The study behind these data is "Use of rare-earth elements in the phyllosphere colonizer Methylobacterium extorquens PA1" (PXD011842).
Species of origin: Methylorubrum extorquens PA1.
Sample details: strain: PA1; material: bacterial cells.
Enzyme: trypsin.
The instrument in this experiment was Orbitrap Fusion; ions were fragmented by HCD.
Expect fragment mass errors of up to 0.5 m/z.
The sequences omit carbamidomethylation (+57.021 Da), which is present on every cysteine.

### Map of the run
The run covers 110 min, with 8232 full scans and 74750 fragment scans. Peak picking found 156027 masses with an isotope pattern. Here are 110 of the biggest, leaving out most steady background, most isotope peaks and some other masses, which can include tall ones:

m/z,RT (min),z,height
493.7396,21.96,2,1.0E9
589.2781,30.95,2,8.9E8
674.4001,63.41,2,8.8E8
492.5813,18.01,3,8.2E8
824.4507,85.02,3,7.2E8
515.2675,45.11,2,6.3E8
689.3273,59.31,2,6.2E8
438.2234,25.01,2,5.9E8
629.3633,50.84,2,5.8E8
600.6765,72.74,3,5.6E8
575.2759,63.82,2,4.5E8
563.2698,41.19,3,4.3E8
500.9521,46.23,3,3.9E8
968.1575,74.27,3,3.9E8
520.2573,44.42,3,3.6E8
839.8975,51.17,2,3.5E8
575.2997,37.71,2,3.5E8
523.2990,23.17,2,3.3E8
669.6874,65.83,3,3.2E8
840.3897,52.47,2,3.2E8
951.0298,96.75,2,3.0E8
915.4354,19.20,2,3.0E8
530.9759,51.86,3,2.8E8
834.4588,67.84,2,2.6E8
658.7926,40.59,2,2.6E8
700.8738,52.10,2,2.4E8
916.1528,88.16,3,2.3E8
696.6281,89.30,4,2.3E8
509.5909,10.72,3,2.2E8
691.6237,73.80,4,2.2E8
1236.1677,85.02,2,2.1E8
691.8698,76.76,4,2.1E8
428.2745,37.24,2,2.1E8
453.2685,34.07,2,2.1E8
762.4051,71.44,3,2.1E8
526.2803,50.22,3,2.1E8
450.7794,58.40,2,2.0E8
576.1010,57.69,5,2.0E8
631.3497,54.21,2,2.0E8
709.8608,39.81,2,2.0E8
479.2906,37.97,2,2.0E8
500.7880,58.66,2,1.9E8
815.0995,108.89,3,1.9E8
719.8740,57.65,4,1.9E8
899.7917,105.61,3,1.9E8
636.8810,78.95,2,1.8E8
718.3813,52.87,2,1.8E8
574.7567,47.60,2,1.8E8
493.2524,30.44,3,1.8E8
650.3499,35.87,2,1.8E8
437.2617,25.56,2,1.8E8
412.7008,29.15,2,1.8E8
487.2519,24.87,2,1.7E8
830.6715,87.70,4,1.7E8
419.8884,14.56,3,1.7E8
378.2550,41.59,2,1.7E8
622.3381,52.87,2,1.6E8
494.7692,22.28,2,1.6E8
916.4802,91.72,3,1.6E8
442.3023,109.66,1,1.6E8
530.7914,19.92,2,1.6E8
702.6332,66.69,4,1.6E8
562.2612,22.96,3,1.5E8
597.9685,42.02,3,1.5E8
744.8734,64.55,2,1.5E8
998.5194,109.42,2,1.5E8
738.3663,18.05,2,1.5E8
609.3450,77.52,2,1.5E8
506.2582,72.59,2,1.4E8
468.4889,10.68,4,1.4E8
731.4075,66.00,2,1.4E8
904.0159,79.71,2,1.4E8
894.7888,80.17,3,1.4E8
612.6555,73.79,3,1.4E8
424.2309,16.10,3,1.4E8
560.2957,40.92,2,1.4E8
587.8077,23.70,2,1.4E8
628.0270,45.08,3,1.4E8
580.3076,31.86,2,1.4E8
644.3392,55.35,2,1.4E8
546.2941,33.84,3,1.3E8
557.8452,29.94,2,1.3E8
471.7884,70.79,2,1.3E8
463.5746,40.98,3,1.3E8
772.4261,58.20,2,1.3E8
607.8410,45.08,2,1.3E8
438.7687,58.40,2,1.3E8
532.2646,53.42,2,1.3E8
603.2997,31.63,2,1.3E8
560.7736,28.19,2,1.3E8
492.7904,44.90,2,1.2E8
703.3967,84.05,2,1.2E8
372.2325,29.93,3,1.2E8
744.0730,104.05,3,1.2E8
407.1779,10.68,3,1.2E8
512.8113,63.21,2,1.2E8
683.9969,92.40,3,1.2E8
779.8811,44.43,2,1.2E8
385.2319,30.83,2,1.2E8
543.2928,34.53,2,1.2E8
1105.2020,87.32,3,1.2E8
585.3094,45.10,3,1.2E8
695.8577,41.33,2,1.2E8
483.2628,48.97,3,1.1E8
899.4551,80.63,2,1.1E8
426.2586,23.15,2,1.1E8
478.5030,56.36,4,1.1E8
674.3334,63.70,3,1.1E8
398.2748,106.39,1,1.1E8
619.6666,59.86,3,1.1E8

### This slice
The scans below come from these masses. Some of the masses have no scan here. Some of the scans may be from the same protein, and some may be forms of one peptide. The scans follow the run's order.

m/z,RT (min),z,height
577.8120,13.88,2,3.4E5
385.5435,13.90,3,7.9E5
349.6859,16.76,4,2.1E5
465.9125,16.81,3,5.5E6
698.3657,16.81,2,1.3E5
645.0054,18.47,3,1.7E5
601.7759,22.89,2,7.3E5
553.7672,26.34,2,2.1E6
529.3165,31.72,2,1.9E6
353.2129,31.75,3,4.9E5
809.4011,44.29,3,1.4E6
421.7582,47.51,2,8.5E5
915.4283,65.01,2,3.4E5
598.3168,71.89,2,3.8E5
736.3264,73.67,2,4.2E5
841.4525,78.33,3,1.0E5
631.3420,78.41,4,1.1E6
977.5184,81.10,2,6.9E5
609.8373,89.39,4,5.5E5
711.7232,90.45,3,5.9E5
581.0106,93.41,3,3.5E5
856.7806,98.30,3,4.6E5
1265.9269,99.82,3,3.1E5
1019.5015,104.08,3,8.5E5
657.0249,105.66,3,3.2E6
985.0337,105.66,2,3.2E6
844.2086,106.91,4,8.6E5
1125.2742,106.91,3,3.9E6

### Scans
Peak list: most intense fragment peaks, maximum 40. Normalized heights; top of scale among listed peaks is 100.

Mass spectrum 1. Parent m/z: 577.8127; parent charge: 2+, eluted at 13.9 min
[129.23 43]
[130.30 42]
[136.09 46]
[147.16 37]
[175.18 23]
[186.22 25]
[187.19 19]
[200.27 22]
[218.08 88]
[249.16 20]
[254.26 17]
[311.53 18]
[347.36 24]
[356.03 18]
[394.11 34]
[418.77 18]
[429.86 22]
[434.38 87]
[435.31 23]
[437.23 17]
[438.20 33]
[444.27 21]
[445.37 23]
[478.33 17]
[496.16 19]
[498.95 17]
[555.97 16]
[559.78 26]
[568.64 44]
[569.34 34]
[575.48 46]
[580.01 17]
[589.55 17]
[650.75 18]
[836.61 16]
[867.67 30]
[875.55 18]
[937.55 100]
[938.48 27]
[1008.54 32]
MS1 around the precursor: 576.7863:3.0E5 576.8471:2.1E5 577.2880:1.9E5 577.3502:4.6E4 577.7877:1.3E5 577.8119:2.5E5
Matches:
1. GTEPRPGLEAK (prob. 99%)
Identified fragments: y1-H2O (129.23) | y1 (147.16) | y2-H2O (200.27) | y2 (218.08) | y3 (347.36) | y8²⁺ (434.38) | y9²⁺ (498.95) | parent-H2O²⁺ (568.64) | y8 (867.67) | b9 (937.55) | b9 isotope (938.48) | b10 (1008.54)

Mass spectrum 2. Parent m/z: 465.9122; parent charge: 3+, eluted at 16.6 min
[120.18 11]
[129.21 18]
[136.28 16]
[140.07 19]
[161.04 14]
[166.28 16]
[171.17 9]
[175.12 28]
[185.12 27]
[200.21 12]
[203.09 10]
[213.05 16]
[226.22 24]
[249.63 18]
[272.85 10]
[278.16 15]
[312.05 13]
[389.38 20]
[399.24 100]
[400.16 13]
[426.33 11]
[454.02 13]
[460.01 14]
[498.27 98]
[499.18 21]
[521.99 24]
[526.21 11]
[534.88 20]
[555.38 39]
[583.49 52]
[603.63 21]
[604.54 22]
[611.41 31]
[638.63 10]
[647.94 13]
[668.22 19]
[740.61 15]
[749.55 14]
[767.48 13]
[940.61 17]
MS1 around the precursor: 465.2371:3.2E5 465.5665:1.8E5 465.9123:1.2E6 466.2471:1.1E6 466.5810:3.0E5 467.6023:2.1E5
Matches:
1. ETPKEAEIVSHR (prob. 99%)
Identified fragments: y1 (175.12) | y3²⁺ (200.21) | a2 (203.09) | b2-H2O (213.05) | y4²⁺ (249.63) | y10³⁺ (389.38) | y3 (399.24) | y3 isotope (400.16) | parent-H2O³⁺ (460.01) | y4 (498.27) | y4 isotope (499.18) | y9²⁺ (534.88) | y10²⁺ (583.49) | y5 (611.41) | y8 (940.61)

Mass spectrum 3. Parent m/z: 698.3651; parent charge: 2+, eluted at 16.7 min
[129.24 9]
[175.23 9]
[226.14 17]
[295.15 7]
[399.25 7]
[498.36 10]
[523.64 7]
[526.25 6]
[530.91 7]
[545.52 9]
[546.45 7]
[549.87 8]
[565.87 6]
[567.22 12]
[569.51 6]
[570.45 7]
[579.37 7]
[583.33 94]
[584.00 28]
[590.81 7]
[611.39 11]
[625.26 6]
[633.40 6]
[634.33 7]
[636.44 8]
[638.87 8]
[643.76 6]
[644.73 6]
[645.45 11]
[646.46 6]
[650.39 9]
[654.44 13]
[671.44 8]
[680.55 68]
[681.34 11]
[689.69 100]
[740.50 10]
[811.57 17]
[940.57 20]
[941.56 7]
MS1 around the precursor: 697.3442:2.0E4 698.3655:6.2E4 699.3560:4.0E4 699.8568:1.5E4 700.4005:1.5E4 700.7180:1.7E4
The same neutral mass as scan 2, at another charge and at about the same time. Recurring here: scan 2's y1, y3, y4, y5, y8 and y10²⁺.
Matches:
1. ETPKEAEIVSHR (prob. 99%)
Identified fragments: y1 (175.23) | y2-NH3 (295.15) | y3 (399.25) | y4 (498.36) | b5-H2O (567.22) | y10²⁺ (583.33) | y5 (611.39) | parent-H2O²⁺ (689.69) | y6 (740.50) | y7 (811.57) | y8 (940.57) | y8 isotope (941.56)

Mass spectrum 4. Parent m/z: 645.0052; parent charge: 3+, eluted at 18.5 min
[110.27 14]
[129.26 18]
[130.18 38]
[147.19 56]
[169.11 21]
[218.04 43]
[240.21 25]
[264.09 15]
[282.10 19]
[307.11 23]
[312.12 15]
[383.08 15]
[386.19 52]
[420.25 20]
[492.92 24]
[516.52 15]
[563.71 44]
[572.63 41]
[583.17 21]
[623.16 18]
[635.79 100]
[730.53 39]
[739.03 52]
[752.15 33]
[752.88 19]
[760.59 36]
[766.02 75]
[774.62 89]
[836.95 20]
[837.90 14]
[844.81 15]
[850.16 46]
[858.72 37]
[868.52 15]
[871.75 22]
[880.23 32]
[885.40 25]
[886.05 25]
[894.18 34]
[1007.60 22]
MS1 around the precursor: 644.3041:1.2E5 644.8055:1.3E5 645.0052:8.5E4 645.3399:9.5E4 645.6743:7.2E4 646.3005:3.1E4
Matches: unknown

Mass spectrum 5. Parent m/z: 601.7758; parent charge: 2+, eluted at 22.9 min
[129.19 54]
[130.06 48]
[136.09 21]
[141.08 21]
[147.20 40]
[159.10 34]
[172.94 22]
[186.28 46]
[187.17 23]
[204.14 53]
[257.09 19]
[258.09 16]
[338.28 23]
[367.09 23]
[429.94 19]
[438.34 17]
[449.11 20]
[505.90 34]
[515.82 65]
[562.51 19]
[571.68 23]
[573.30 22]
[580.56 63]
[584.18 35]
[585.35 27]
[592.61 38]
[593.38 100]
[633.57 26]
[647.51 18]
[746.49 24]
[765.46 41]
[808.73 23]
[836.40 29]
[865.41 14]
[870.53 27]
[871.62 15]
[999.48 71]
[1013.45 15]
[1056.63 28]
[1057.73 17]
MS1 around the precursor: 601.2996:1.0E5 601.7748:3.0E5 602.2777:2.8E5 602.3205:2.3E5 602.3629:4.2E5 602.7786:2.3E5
Matches:
1. [Carbamyl]-ESGRYEAYGK (prob. 80%)
Identified fragments: y1-H2O (129.19) | imm Y (136.09) | y1 (147.20) | y2 (204.14) | y4 (438.34) | y9²⁺ (515.82) | parent-H2O²⁺ (592.61) | b6 (765.46) | b7 (836.40) | b8 (999.48) | y9-NH3 (1013.45) | b9 (1056.63) | b9 isotope (1057.73)

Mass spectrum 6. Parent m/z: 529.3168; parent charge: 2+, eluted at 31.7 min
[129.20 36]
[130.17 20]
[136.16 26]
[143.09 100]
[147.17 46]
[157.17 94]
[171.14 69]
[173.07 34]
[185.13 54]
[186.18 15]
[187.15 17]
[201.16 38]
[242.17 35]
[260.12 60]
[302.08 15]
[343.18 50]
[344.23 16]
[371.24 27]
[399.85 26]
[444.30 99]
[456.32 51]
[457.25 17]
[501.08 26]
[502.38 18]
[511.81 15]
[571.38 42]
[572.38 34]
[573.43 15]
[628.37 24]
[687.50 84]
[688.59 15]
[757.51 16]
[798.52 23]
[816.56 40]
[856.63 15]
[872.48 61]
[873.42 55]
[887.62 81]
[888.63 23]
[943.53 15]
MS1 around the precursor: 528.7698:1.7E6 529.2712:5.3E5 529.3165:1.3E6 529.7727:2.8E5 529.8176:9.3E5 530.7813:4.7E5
Matches:
1. GLAEGKIELK (prob. 99%)
Identified fragments: y1-H2O (129.20) | a2 (143.09) | y1 (147.17) | b2 (171.14) | b3 (242.17) | y2 (260.12) | b4 (371.24) | b8²⁺ or y7-H2O²⁺ (399.85) | y8²⁺ (444.30) | b9²⁺ (456.32) | y9²⁺ (501.08) | y4 (502.38) | y6 (687.50) | y6 isotope (688.59) | b8 (798.52) | y7 (816.56) | y8 (887.62) | y8 isotope (888.63)

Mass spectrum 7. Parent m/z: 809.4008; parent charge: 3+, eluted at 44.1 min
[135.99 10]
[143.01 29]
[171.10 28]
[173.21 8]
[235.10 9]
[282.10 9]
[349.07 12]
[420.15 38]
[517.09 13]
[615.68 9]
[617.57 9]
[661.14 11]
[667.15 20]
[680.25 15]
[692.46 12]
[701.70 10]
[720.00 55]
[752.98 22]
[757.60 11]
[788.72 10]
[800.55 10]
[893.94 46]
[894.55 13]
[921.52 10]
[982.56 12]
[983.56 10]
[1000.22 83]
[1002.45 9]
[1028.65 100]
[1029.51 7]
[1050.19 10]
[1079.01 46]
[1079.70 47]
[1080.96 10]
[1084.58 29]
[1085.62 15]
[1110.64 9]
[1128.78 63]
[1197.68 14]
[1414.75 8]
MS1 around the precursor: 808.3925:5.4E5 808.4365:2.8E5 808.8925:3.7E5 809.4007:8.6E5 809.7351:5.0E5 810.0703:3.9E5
Matches:
1. AVVTGPDGSERPVHMGSYGIGPSR (prob. 90%)
Identified fragments: imm Y (135.99) | a2 (143.01) | b2 (171.10) | y19³⁺ (667.15) | b14²⁺ (701.70) | y21³⁺ (720.00) | y22³⁺ (752.98) | y14²⁺ (757.60) | y17²⁺ (893.94) | y19²⁺ (1000.22) | y20²⁺ (1028.65) | y21²⁺ (1079.01) | y22²⁺ (1128.78)

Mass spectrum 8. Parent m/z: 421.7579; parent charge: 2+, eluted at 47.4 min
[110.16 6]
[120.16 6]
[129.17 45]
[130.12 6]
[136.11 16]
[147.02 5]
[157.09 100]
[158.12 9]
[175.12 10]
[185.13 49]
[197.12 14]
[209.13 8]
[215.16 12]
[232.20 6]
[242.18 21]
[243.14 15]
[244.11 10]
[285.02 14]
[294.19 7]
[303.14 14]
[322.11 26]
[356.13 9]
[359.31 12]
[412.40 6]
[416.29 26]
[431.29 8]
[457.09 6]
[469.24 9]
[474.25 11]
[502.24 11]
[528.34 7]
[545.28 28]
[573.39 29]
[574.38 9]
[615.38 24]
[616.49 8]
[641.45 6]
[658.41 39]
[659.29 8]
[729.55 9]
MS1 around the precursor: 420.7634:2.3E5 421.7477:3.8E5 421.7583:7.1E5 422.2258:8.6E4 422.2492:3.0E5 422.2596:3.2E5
Matches:
1. LALEIAGR (prob. 99%)
Identified fragments: a2 (157.09) | y1 (175.12) | b2 (185.13) | y2-NH3 (215.16) | y2 (232.20) | y3 (303.14) | y4 (416.29) | y5-NH3 (528.34) | y5 (545.28) | y6-NH3 (641.45) | y6 (658.41) | y6 isotope (659.29) | y7 (729.55)

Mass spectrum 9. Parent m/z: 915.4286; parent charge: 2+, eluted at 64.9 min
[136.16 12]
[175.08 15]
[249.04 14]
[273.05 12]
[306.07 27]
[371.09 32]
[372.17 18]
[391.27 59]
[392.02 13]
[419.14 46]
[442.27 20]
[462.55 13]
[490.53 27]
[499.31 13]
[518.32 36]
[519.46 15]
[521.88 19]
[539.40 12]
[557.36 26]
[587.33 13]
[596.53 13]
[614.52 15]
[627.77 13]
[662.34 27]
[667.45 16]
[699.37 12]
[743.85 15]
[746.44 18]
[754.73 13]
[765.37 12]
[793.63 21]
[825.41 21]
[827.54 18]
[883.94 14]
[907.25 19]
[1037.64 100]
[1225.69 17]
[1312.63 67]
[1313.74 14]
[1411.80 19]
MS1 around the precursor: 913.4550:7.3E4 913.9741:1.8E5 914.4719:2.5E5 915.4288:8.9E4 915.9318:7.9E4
Matches:
1. [Gln->pyro-Glu]-QHGLVSGMPDYSESIAR (prob. 99%)
Identified fragments: imm Y (136.16) | y1 (175.08) | b2 (249.04) | b3 (306.07) | a4 (391.27) | b4 (419.14) | b5 (518.32) | y5-H2O (557.36) | b6-H2O (587.33) | y6 or b7 (662.34) | a8 (765.37) | y7 (825.41) | y9 (1037.64) | y11 (1225.69) | y12 (1312.63) | y12 isotope (1313.74) | y13 (1411.80)

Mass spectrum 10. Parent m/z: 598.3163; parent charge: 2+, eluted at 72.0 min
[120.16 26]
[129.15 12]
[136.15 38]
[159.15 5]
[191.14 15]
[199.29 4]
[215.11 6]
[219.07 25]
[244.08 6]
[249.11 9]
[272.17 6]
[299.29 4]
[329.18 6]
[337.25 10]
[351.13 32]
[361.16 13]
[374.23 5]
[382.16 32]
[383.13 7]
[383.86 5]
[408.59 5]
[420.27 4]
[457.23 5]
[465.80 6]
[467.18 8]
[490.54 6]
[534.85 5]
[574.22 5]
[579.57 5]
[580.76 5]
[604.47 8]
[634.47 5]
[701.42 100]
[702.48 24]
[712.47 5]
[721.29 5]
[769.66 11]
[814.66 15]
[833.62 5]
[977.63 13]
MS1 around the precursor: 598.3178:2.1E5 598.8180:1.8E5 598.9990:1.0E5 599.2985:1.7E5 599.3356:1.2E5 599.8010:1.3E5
Matches:
1. FAYLPFGAGPR (prob. 99%)
Identified fragments: imm Y (136.15) | a2 (191.14) | b2 (219.07) | y2 (272.17) | y3 (329.18) | y7²⁺ (351.13) | b3 (382.16) | y5 (457.23) | a4 (467.18) | b5-H2O (574.22) | y6 (604.47) | y7 (701.42) | y7 isotope (702.48) | b6-H2O (721.29) | y8 (814.66) | y9 (977.63)

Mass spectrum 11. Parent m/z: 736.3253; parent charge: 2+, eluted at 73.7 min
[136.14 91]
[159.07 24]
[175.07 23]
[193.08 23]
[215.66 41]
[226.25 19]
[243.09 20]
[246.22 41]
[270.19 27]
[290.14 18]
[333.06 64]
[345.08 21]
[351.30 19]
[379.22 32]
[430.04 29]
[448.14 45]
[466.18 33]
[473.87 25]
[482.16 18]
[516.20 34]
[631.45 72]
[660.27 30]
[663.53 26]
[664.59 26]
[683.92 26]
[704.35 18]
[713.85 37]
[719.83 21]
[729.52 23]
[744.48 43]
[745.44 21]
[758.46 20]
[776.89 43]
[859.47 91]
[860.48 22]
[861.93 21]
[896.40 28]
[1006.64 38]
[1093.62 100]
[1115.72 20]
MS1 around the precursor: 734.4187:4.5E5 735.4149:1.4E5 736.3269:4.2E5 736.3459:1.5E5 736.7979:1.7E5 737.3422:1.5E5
Matches:
1. [Carbamyl]-DGYSFDIDQAAAR (prob. 90%)
Identified fragments: imm Y (136.14) | b1 (159.07) | y1 (175.07) | y2 (246.22) | a3 (351.30) | b3 (379.22) | b4-H2O (448.14) | b4 (466.18) | y5 (516.20) | y6 (631.45) | y7 (744.48) | y7 isotope (745.44) | y8 (859.47) | y8 isotope (860.48) | y9 (1006.64) | y10 (1093.62)

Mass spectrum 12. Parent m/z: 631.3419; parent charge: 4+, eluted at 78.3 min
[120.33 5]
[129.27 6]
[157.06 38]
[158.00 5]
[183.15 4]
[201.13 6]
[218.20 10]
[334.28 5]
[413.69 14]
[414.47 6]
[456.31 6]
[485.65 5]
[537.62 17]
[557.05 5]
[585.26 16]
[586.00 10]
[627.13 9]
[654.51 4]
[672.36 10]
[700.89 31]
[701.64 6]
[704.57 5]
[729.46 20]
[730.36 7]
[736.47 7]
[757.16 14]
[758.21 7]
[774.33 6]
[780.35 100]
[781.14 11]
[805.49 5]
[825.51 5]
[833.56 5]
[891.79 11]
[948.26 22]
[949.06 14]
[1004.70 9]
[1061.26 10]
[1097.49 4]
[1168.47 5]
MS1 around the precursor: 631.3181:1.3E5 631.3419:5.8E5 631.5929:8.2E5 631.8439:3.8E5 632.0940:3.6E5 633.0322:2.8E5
Matches:
1. AIPMRADTGPIGGDLSHEFIILAK (prob. 90%)
Identified fragments: a2 (157.06) | y2-NH3 (201.13) | y2 (218.20) | y15³⁺ (537.62) | y10²⁺ (586.00) | parent-H2O⁴⁺ (627.13) | y12²⁺ (672.36) | y6 (704.57) | y14²⁺ (757.16) | y22³⁺ (780.35) | y15²⁺ (805.49) | y7 (833.56)

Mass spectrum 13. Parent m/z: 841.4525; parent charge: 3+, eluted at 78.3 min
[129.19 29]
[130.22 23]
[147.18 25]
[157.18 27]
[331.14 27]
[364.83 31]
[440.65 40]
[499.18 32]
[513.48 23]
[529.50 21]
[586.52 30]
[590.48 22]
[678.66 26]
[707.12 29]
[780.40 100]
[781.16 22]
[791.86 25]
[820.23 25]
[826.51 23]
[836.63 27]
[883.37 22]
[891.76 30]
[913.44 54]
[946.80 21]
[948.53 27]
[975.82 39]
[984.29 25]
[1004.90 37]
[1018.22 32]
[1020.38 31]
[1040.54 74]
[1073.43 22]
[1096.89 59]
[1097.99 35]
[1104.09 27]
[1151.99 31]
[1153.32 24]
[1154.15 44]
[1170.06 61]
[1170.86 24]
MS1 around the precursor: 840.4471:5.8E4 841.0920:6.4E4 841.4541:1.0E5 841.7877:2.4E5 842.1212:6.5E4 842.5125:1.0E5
Matches:
1. AIPMRADTGPIGGDLSHEFIILAK (prob. 90%)
Identified fragments: y1-H2O (129.19) | y1 (147.18) | a2 (157.18) | y3 (331.14) | y9²⁺ (529.50) | y22³⁺ (780.40) | b17-H2O²⁺ (836.63) | b9 (913.44) | b21²⁺ (1096.89) | b22²⁺ (1153.32) | y22²⁺ (1170.06)

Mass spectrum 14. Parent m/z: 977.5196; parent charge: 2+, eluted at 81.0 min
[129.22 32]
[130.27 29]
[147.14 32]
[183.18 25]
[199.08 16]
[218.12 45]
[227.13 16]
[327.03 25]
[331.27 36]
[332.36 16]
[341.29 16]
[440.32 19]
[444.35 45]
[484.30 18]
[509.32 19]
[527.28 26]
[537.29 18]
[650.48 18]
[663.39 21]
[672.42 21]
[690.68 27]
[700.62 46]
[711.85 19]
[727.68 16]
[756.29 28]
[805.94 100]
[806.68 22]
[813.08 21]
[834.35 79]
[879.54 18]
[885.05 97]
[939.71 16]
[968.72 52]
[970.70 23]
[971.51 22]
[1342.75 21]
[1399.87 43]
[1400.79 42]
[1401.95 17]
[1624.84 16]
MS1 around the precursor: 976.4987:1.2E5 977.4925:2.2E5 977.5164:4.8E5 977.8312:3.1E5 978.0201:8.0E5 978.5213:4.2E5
Matches:
1. ADTGPIGGDLSHEFIILAK (prob. 99%)
Identified fragments: y1-H2O (129.22) | y1 (147.14) | y2 (218.12) | b4-H2O (327.03) | y3 (331.27) | y4 (444.35) | a6 (527.28) | b6-H2O (537.29) | y13²⁺ (700.62) | y15²⁺ (805.94) | y16²⁺ (834.35) | b10-H2O (879.54) | parent-H2O²⁺ (968.72) | y8 (970.70) | y12 (1342.75) | y13 (1399.87) | y13 isotope (1400.79)

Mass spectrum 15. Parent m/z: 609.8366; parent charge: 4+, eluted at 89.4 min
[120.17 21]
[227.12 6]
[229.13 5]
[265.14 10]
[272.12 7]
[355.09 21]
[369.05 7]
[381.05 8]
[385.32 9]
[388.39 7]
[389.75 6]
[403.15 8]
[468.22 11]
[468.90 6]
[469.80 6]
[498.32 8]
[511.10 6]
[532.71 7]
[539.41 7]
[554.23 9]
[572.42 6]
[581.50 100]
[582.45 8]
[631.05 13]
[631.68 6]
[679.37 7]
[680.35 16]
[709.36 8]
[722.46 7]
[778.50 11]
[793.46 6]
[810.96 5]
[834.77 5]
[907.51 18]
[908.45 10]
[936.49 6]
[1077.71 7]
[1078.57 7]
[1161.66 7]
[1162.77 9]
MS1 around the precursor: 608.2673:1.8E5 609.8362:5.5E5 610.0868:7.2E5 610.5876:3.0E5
Matches:
1. FRMPFVELGVVPEAAASHLLPR (prob. 99%)
Identified fragments: imm F (120.17) | y2 (272.12) | y3 (385.32) | b6²⁺ (389.75) | y9²⁺ (468.22) | y4 (498.32) | b9²⁺ (539.41) | y11-H2O²⁺ (572.42) | y11²⁺ (581.50) | y12²⁺ (631.05) | b5 (679.37) | y13²⁺ (680.35) | y14²⁺ (709.36) | y6 (722.46) | b6 (778.50) | y7 (793.46) | b7 (907.51) | b7 isotope (908.45) | b9 (1077.71) | y11 (1161.66)

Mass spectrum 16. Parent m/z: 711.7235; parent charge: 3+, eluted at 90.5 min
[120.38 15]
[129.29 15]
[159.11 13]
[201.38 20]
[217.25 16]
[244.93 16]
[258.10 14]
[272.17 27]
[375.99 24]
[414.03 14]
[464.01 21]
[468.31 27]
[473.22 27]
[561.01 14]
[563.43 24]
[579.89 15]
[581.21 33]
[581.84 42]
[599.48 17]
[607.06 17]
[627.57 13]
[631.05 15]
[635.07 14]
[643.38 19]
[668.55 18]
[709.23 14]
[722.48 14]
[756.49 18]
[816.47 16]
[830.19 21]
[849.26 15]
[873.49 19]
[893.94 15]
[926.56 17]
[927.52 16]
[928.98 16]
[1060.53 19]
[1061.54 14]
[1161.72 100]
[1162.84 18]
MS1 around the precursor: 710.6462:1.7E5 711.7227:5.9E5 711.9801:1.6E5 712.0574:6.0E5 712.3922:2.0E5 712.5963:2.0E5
Against scan 15, this peptide measures about 303.17 Da lighter. Shared peaks include scan 15's y2, y6, y9²⁺, y11, y11²⁺, y12²⁺ and y14²⁺. Moved by the same mass: scan 15's b5 to 375.99 (b3 here).
Matches:
1. MPFVELGVVPEAAASHLLPR (prob. 90%)
Identified fragments: y2 (272.17) | b3 (375.99) | y9²⁺ (468.31) | y14³⁺ (473.22) | y11²⁺ (581.21) | y12²⁺ (631.05) | y14²⁺ (709.23) | y6 (722.48) | y15-H2O²⁺ or b7-H2O (756.49) | y16²⁺ (830.19) | b8 (873.49) | y11 (1161.72) | y11 isotope (1162.84)

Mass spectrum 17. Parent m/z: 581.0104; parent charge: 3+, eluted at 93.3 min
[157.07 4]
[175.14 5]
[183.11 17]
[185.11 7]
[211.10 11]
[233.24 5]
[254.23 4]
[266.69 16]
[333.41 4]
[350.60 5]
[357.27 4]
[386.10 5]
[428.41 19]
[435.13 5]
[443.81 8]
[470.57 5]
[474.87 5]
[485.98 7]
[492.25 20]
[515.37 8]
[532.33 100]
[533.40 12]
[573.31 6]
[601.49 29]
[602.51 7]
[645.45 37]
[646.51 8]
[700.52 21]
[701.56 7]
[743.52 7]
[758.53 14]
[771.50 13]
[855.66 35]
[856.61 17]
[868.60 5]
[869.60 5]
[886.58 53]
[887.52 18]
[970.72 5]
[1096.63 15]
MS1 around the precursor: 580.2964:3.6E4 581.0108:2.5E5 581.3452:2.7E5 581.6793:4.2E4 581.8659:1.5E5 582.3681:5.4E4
Matches:
1. RPFSLVADPLLPLFR (prob. 99%)
Identified fragments: y1-H2O (157.07) | y1 (175.14) | b2 (254.23) | y4²⁺ (266.69) | y7²⁺ (428.41) | b8²⁺ (443.81) | y8²⁺ (485.98) | b9²⁺ (492.25) | y4-NH3 (515.37) | y4 (532.33) | y4 isotope (533.40) | b5 (601.49) | b5 isotope (602.51) | y5 (645.45) | y5 isotope (646.51) | b6 (700.52) | y6 (758.53) | b7 (771.50) | y7 (855.66) | y7 isotope (856.61) | b8-H2O (868.60) | b8 (886.58) | b8 isotope (887.52) | y8 (970.72) | b10 (1096.63)

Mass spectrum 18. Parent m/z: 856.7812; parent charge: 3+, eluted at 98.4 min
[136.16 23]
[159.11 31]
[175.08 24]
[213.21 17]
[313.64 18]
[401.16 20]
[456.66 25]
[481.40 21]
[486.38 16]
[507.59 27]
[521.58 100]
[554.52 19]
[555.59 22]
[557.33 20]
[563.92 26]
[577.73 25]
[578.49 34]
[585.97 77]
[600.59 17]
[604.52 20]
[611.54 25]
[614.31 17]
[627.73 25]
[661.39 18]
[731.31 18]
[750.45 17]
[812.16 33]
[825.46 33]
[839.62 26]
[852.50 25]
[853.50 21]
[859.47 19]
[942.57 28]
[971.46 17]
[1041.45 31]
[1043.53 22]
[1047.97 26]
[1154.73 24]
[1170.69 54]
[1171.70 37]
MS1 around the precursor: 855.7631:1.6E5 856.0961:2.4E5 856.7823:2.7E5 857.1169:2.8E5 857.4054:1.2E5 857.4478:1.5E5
Matches:
1. AEQDRAGAIEILMPTIQAADLWR (prob. 90%)
Identified fragments: imm W (159.11) | y1 (175.08) | b9²⁺ (456.66) | b10²⁺ (521.58) | b11²⁺ (577.73) | y10²⁺ (585.97) | y6 (731.31) | y7 (859.47) | b10 (1041.45) | b20²⁺ (1047.97) | b11 (1154.73) | y10 (1170.69) | y10 isotope (1171.70)

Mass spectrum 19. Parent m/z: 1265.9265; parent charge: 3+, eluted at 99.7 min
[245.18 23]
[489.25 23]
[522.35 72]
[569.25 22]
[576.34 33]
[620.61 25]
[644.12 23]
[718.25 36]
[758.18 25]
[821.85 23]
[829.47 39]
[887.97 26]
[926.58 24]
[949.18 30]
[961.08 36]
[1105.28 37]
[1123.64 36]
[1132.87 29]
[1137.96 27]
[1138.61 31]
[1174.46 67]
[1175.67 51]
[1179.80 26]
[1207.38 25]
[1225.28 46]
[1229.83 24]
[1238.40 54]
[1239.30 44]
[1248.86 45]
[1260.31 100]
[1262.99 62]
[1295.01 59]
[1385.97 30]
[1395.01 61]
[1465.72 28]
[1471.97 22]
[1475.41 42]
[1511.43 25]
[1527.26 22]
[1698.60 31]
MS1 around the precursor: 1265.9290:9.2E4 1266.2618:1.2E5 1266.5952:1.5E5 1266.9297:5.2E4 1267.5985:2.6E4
Matches:
1. VGDGACDTACAEIQAALETAGLSVLYDDRDERPGAK isolated at M+1 (prob. 60%)
Identified fragments: y9²⁺ (522.35) | y12²⁺ (718.25) | b8-H2O (758.18) | y31³⁺ (1132.87) | y21²⁺ (1138.61) | y22²⁺ or b33³⁺ (1174.46) | b12 (1207.38) | y23²⁺ (1238.40) | y24²⁺ (1295.01) | y26-H2O²⁺ (1385.97) | y26²⁺ (1395.01) | y27-H2O²⁺ (1465.72) | y31²⁺ (1698.60)

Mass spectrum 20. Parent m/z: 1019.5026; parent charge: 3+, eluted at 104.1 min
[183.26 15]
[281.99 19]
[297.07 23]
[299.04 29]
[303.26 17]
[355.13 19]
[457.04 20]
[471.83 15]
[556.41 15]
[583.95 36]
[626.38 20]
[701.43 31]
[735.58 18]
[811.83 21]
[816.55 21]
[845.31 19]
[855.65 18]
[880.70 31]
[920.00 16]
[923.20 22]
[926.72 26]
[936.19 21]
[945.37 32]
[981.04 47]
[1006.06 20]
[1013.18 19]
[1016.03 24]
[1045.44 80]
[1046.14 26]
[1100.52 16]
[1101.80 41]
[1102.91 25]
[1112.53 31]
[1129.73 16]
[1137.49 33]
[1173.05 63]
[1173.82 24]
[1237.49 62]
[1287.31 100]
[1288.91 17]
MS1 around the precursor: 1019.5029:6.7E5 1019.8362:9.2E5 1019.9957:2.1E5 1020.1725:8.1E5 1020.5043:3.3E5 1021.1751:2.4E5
Matches:
1. GEQGLVEAAIEAEAQAFEAGLRDPETQAR (prob. 90%)
Identified fragments: b3-H2O (297.07) | b4-NH3 (355.13) | a6 (556.41) | y6 (701.43) | y7 (816.55) | y15²⁺ (845.31) | b9 (855.65) | y16²⁺ (880.70) | y17-H2O²⁺ (936.19) | y17²⁺ (945.37) | y19²⁺ (1045.44) | y20²⁺ (1101.80) | y21²⁺ (1137.49) | y22²⁺ (1173.05) | y23²⁺ (1237.49)

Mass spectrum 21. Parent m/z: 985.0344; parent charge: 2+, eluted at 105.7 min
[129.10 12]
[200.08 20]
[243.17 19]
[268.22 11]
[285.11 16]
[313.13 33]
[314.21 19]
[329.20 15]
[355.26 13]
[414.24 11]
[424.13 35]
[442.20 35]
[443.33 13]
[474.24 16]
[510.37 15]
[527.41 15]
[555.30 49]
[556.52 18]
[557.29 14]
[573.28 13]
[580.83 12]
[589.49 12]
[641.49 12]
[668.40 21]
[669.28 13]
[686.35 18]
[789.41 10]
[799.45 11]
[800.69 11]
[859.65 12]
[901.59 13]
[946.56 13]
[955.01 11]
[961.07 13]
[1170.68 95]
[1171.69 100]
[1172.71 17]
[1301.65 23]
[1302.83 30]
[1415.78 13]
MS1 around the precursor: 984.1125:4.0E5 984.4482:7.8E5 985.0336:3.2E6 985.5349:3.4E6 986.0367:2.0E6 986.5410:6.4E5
Compared with scan 18, this peptide measures about 599.27 Da lighter. Shared peaks include scan 18's y10. Shifted by that mass: scan 18's b10 to 442.20 (b5 here), b11 to 555.30 (b6 here).
Matches:
1. AGAIEILMPTIQAADLWR (prob. 99%)
Identified fragments: b2 (129.10) | b3 (200.08) | a4 (285.11) | b4 (313.13) | a5 (414.24) | b5-H2O (424.13) | b5 (442.20) | b5 isotope (443.33) | y3 (474.24) | b6 (555.30) | b7 (668.40) | b8 (799.45) | y10 (1170.68) | y11 (1301.65)

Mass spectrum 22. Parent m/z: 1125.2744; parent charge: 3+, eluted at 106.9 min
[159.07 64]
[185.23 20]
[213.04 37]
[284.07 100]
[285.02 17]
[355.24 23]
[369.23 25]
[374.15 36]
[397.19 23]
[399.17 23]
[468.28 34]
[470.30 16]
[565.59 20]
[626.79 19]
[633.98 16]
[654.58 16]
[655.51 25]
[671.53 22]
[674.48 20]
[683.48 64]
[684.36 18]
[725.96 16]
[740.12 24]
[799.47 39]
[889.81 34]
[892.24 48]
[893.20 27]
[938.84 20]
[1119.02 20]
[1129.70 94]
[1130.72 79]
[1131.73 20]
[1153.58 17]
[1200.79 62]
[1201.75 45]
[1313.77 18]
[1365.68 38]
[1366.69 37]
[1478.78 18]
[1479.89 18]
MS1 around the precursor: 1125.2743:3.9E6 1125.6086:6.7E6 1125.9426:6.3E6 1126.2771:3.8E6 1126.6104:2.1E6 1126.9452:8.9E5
Matches:
1. LVAATIEASHDEAGIIWPDAIAPFDVALINLK (prob. 90%)
Identified fragments: imm W (159.07) | a2 (185.23) | b2 (213.04) | b3 (284.07) | b4 (355.24) | y3 (374.15) | y4-NH3 (470.30) | y10²⁺ (565.59) | y6-NH3 or b13²⁺ (654.58) | y6 (671.53) | b14-H2O²⁺ (674.48) | b14²⁺ (683.48) | b15²⁺ (740.12) | b17²⁺ (889.81) | y16²⁺ (892.24) | y10 (1129.70) | y10 isotope (1130.72) | y11 (1200.79) | y11 isotope (1201.75) | y12 (1313.77) | b14 (1365.68) | b14 isotope (1366.69) | b15 (1478.78) | b15 isotope (1479.89)

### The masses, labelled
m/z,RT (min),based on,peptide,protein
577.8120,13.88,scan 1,GTEPRPGLEAK,shc
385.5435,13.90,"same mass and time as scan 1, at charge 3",GTEPRPGLEAK,shc
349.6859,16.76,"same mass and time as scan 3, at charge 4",ETPKEAEIVSHR,proS
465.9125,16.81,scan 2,ETPKEAEIVSHR,proS
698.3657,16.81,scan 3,ETPKEAEIVSHR,proS
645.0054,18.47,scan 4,unknown,-
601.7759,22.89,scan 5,[Carbamyl]-ESGRYEAYGK (uncertain),"proS, if the peptide is right"
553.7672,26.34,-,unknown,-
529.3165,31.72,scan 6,GLAEGKIELK,proS
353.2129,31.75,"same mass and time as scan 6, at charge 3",GLAEGKIELK,proS
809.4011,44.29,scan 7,AVVTGPDGSERPVHMGSYGIGPSR,proS
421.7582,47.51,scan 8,LALEIAGR,Cytochrome P450 (A0AAX3WMC7)
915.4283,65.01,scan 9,[Gln->pyro-Glu]-QHGLVSGMPDYSESIAR,shc
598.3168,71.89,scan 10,FAYLPFGAGPR,Cytochrome P450 (A0AAX3WMC7)
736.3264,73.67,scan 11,[Carbamyl]-DGYSFDIDQAAAR,proS
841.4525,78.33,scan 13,AIPMRADTGPIGGDLSHEFIILAK,proS
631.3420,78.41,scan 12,AIPMRADTGPIGGDLSHEFIILAK,proS
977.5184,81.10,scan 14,ADTGPIGGDLSHEFIILAK,proS
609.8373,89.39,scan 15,FRMPFVELGVVPEAAASHLLPR,Enoyl-CoA hydratase/isomerase family protein (A0AAX3WB67)
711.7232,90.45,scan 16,MPFVELGVVPEAAASHLLPR,Enoyl-CoA hydratase/isomerase family protein (A0AAX3WB67)
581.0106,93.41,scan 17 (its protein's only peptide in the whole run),RPFSLVADPLLPLFR,TerB family tellurite resistance protein (A0AAX3WI76) (rests on one peptide)
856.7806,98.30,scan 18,AEQDRAGAIEILMPTIQAADLWR,proS
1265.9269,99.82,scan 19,VGDGACDTACAEIQAALETAGLSVLYDDRDERPGAK isolated at M+1 (uncertain),"proS, if the peptide is right"
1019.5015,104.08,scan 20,GEQGLVEAAIEAEAQAFEAGLRDPETQAR,Enoyl-CoA hydratase/isomerase family protein (A0AAX3WB67)
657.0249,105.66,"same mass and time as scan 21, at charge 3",AGAIEILMPTIQAADLWR,proS
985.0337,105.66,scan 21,AGAIEILMPTIQAADLWR,proS
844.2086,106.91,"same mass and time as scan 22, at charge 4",LVAATIEASHDEAGIIWPDAIAPFDVALINLK,proS
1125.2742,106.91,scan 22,LVAATIEASHDEAGIIWPDAIAPFDVALINLK,proS

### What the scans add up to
- Scans 1 and 9: 2 peptides of Squalene--hopene cyclase (shc, A0A1S1NYH7, Methylorubrum extorquens). These scans cover residues 68-78 and 413-429 of its 667 residues.
- Scans 2, 3, 6, 7, 11, 12, 13, 14, 18, 21 and 22: 9 peptides of Proline--tRNA ligase (proS, A9W1L5, Methylorubrum extorquens). These scans cover residues 13-24, 59-81, 159-171, 192-215, 300-355 and 410-419 of its 441 residues. Scans 5 and 19 may belong here too.
- Scans 8 and 10: 2 peptides of Cytochrome P450 (KEC54_07170, A0AAX3WMC7, Methylorubrum extorquens). These scans cover residues 160-167 and 394-404 of its 459 residues.
- Scans 15, 16 and 20: 3 peptides of Enoyl-CoA hydratase/isomerase family protein (KEC54_20365, A0AAX3WB67, Methylorubrum extorquens). These scans cover residues 131-152 and 217-245 of its 254 residues.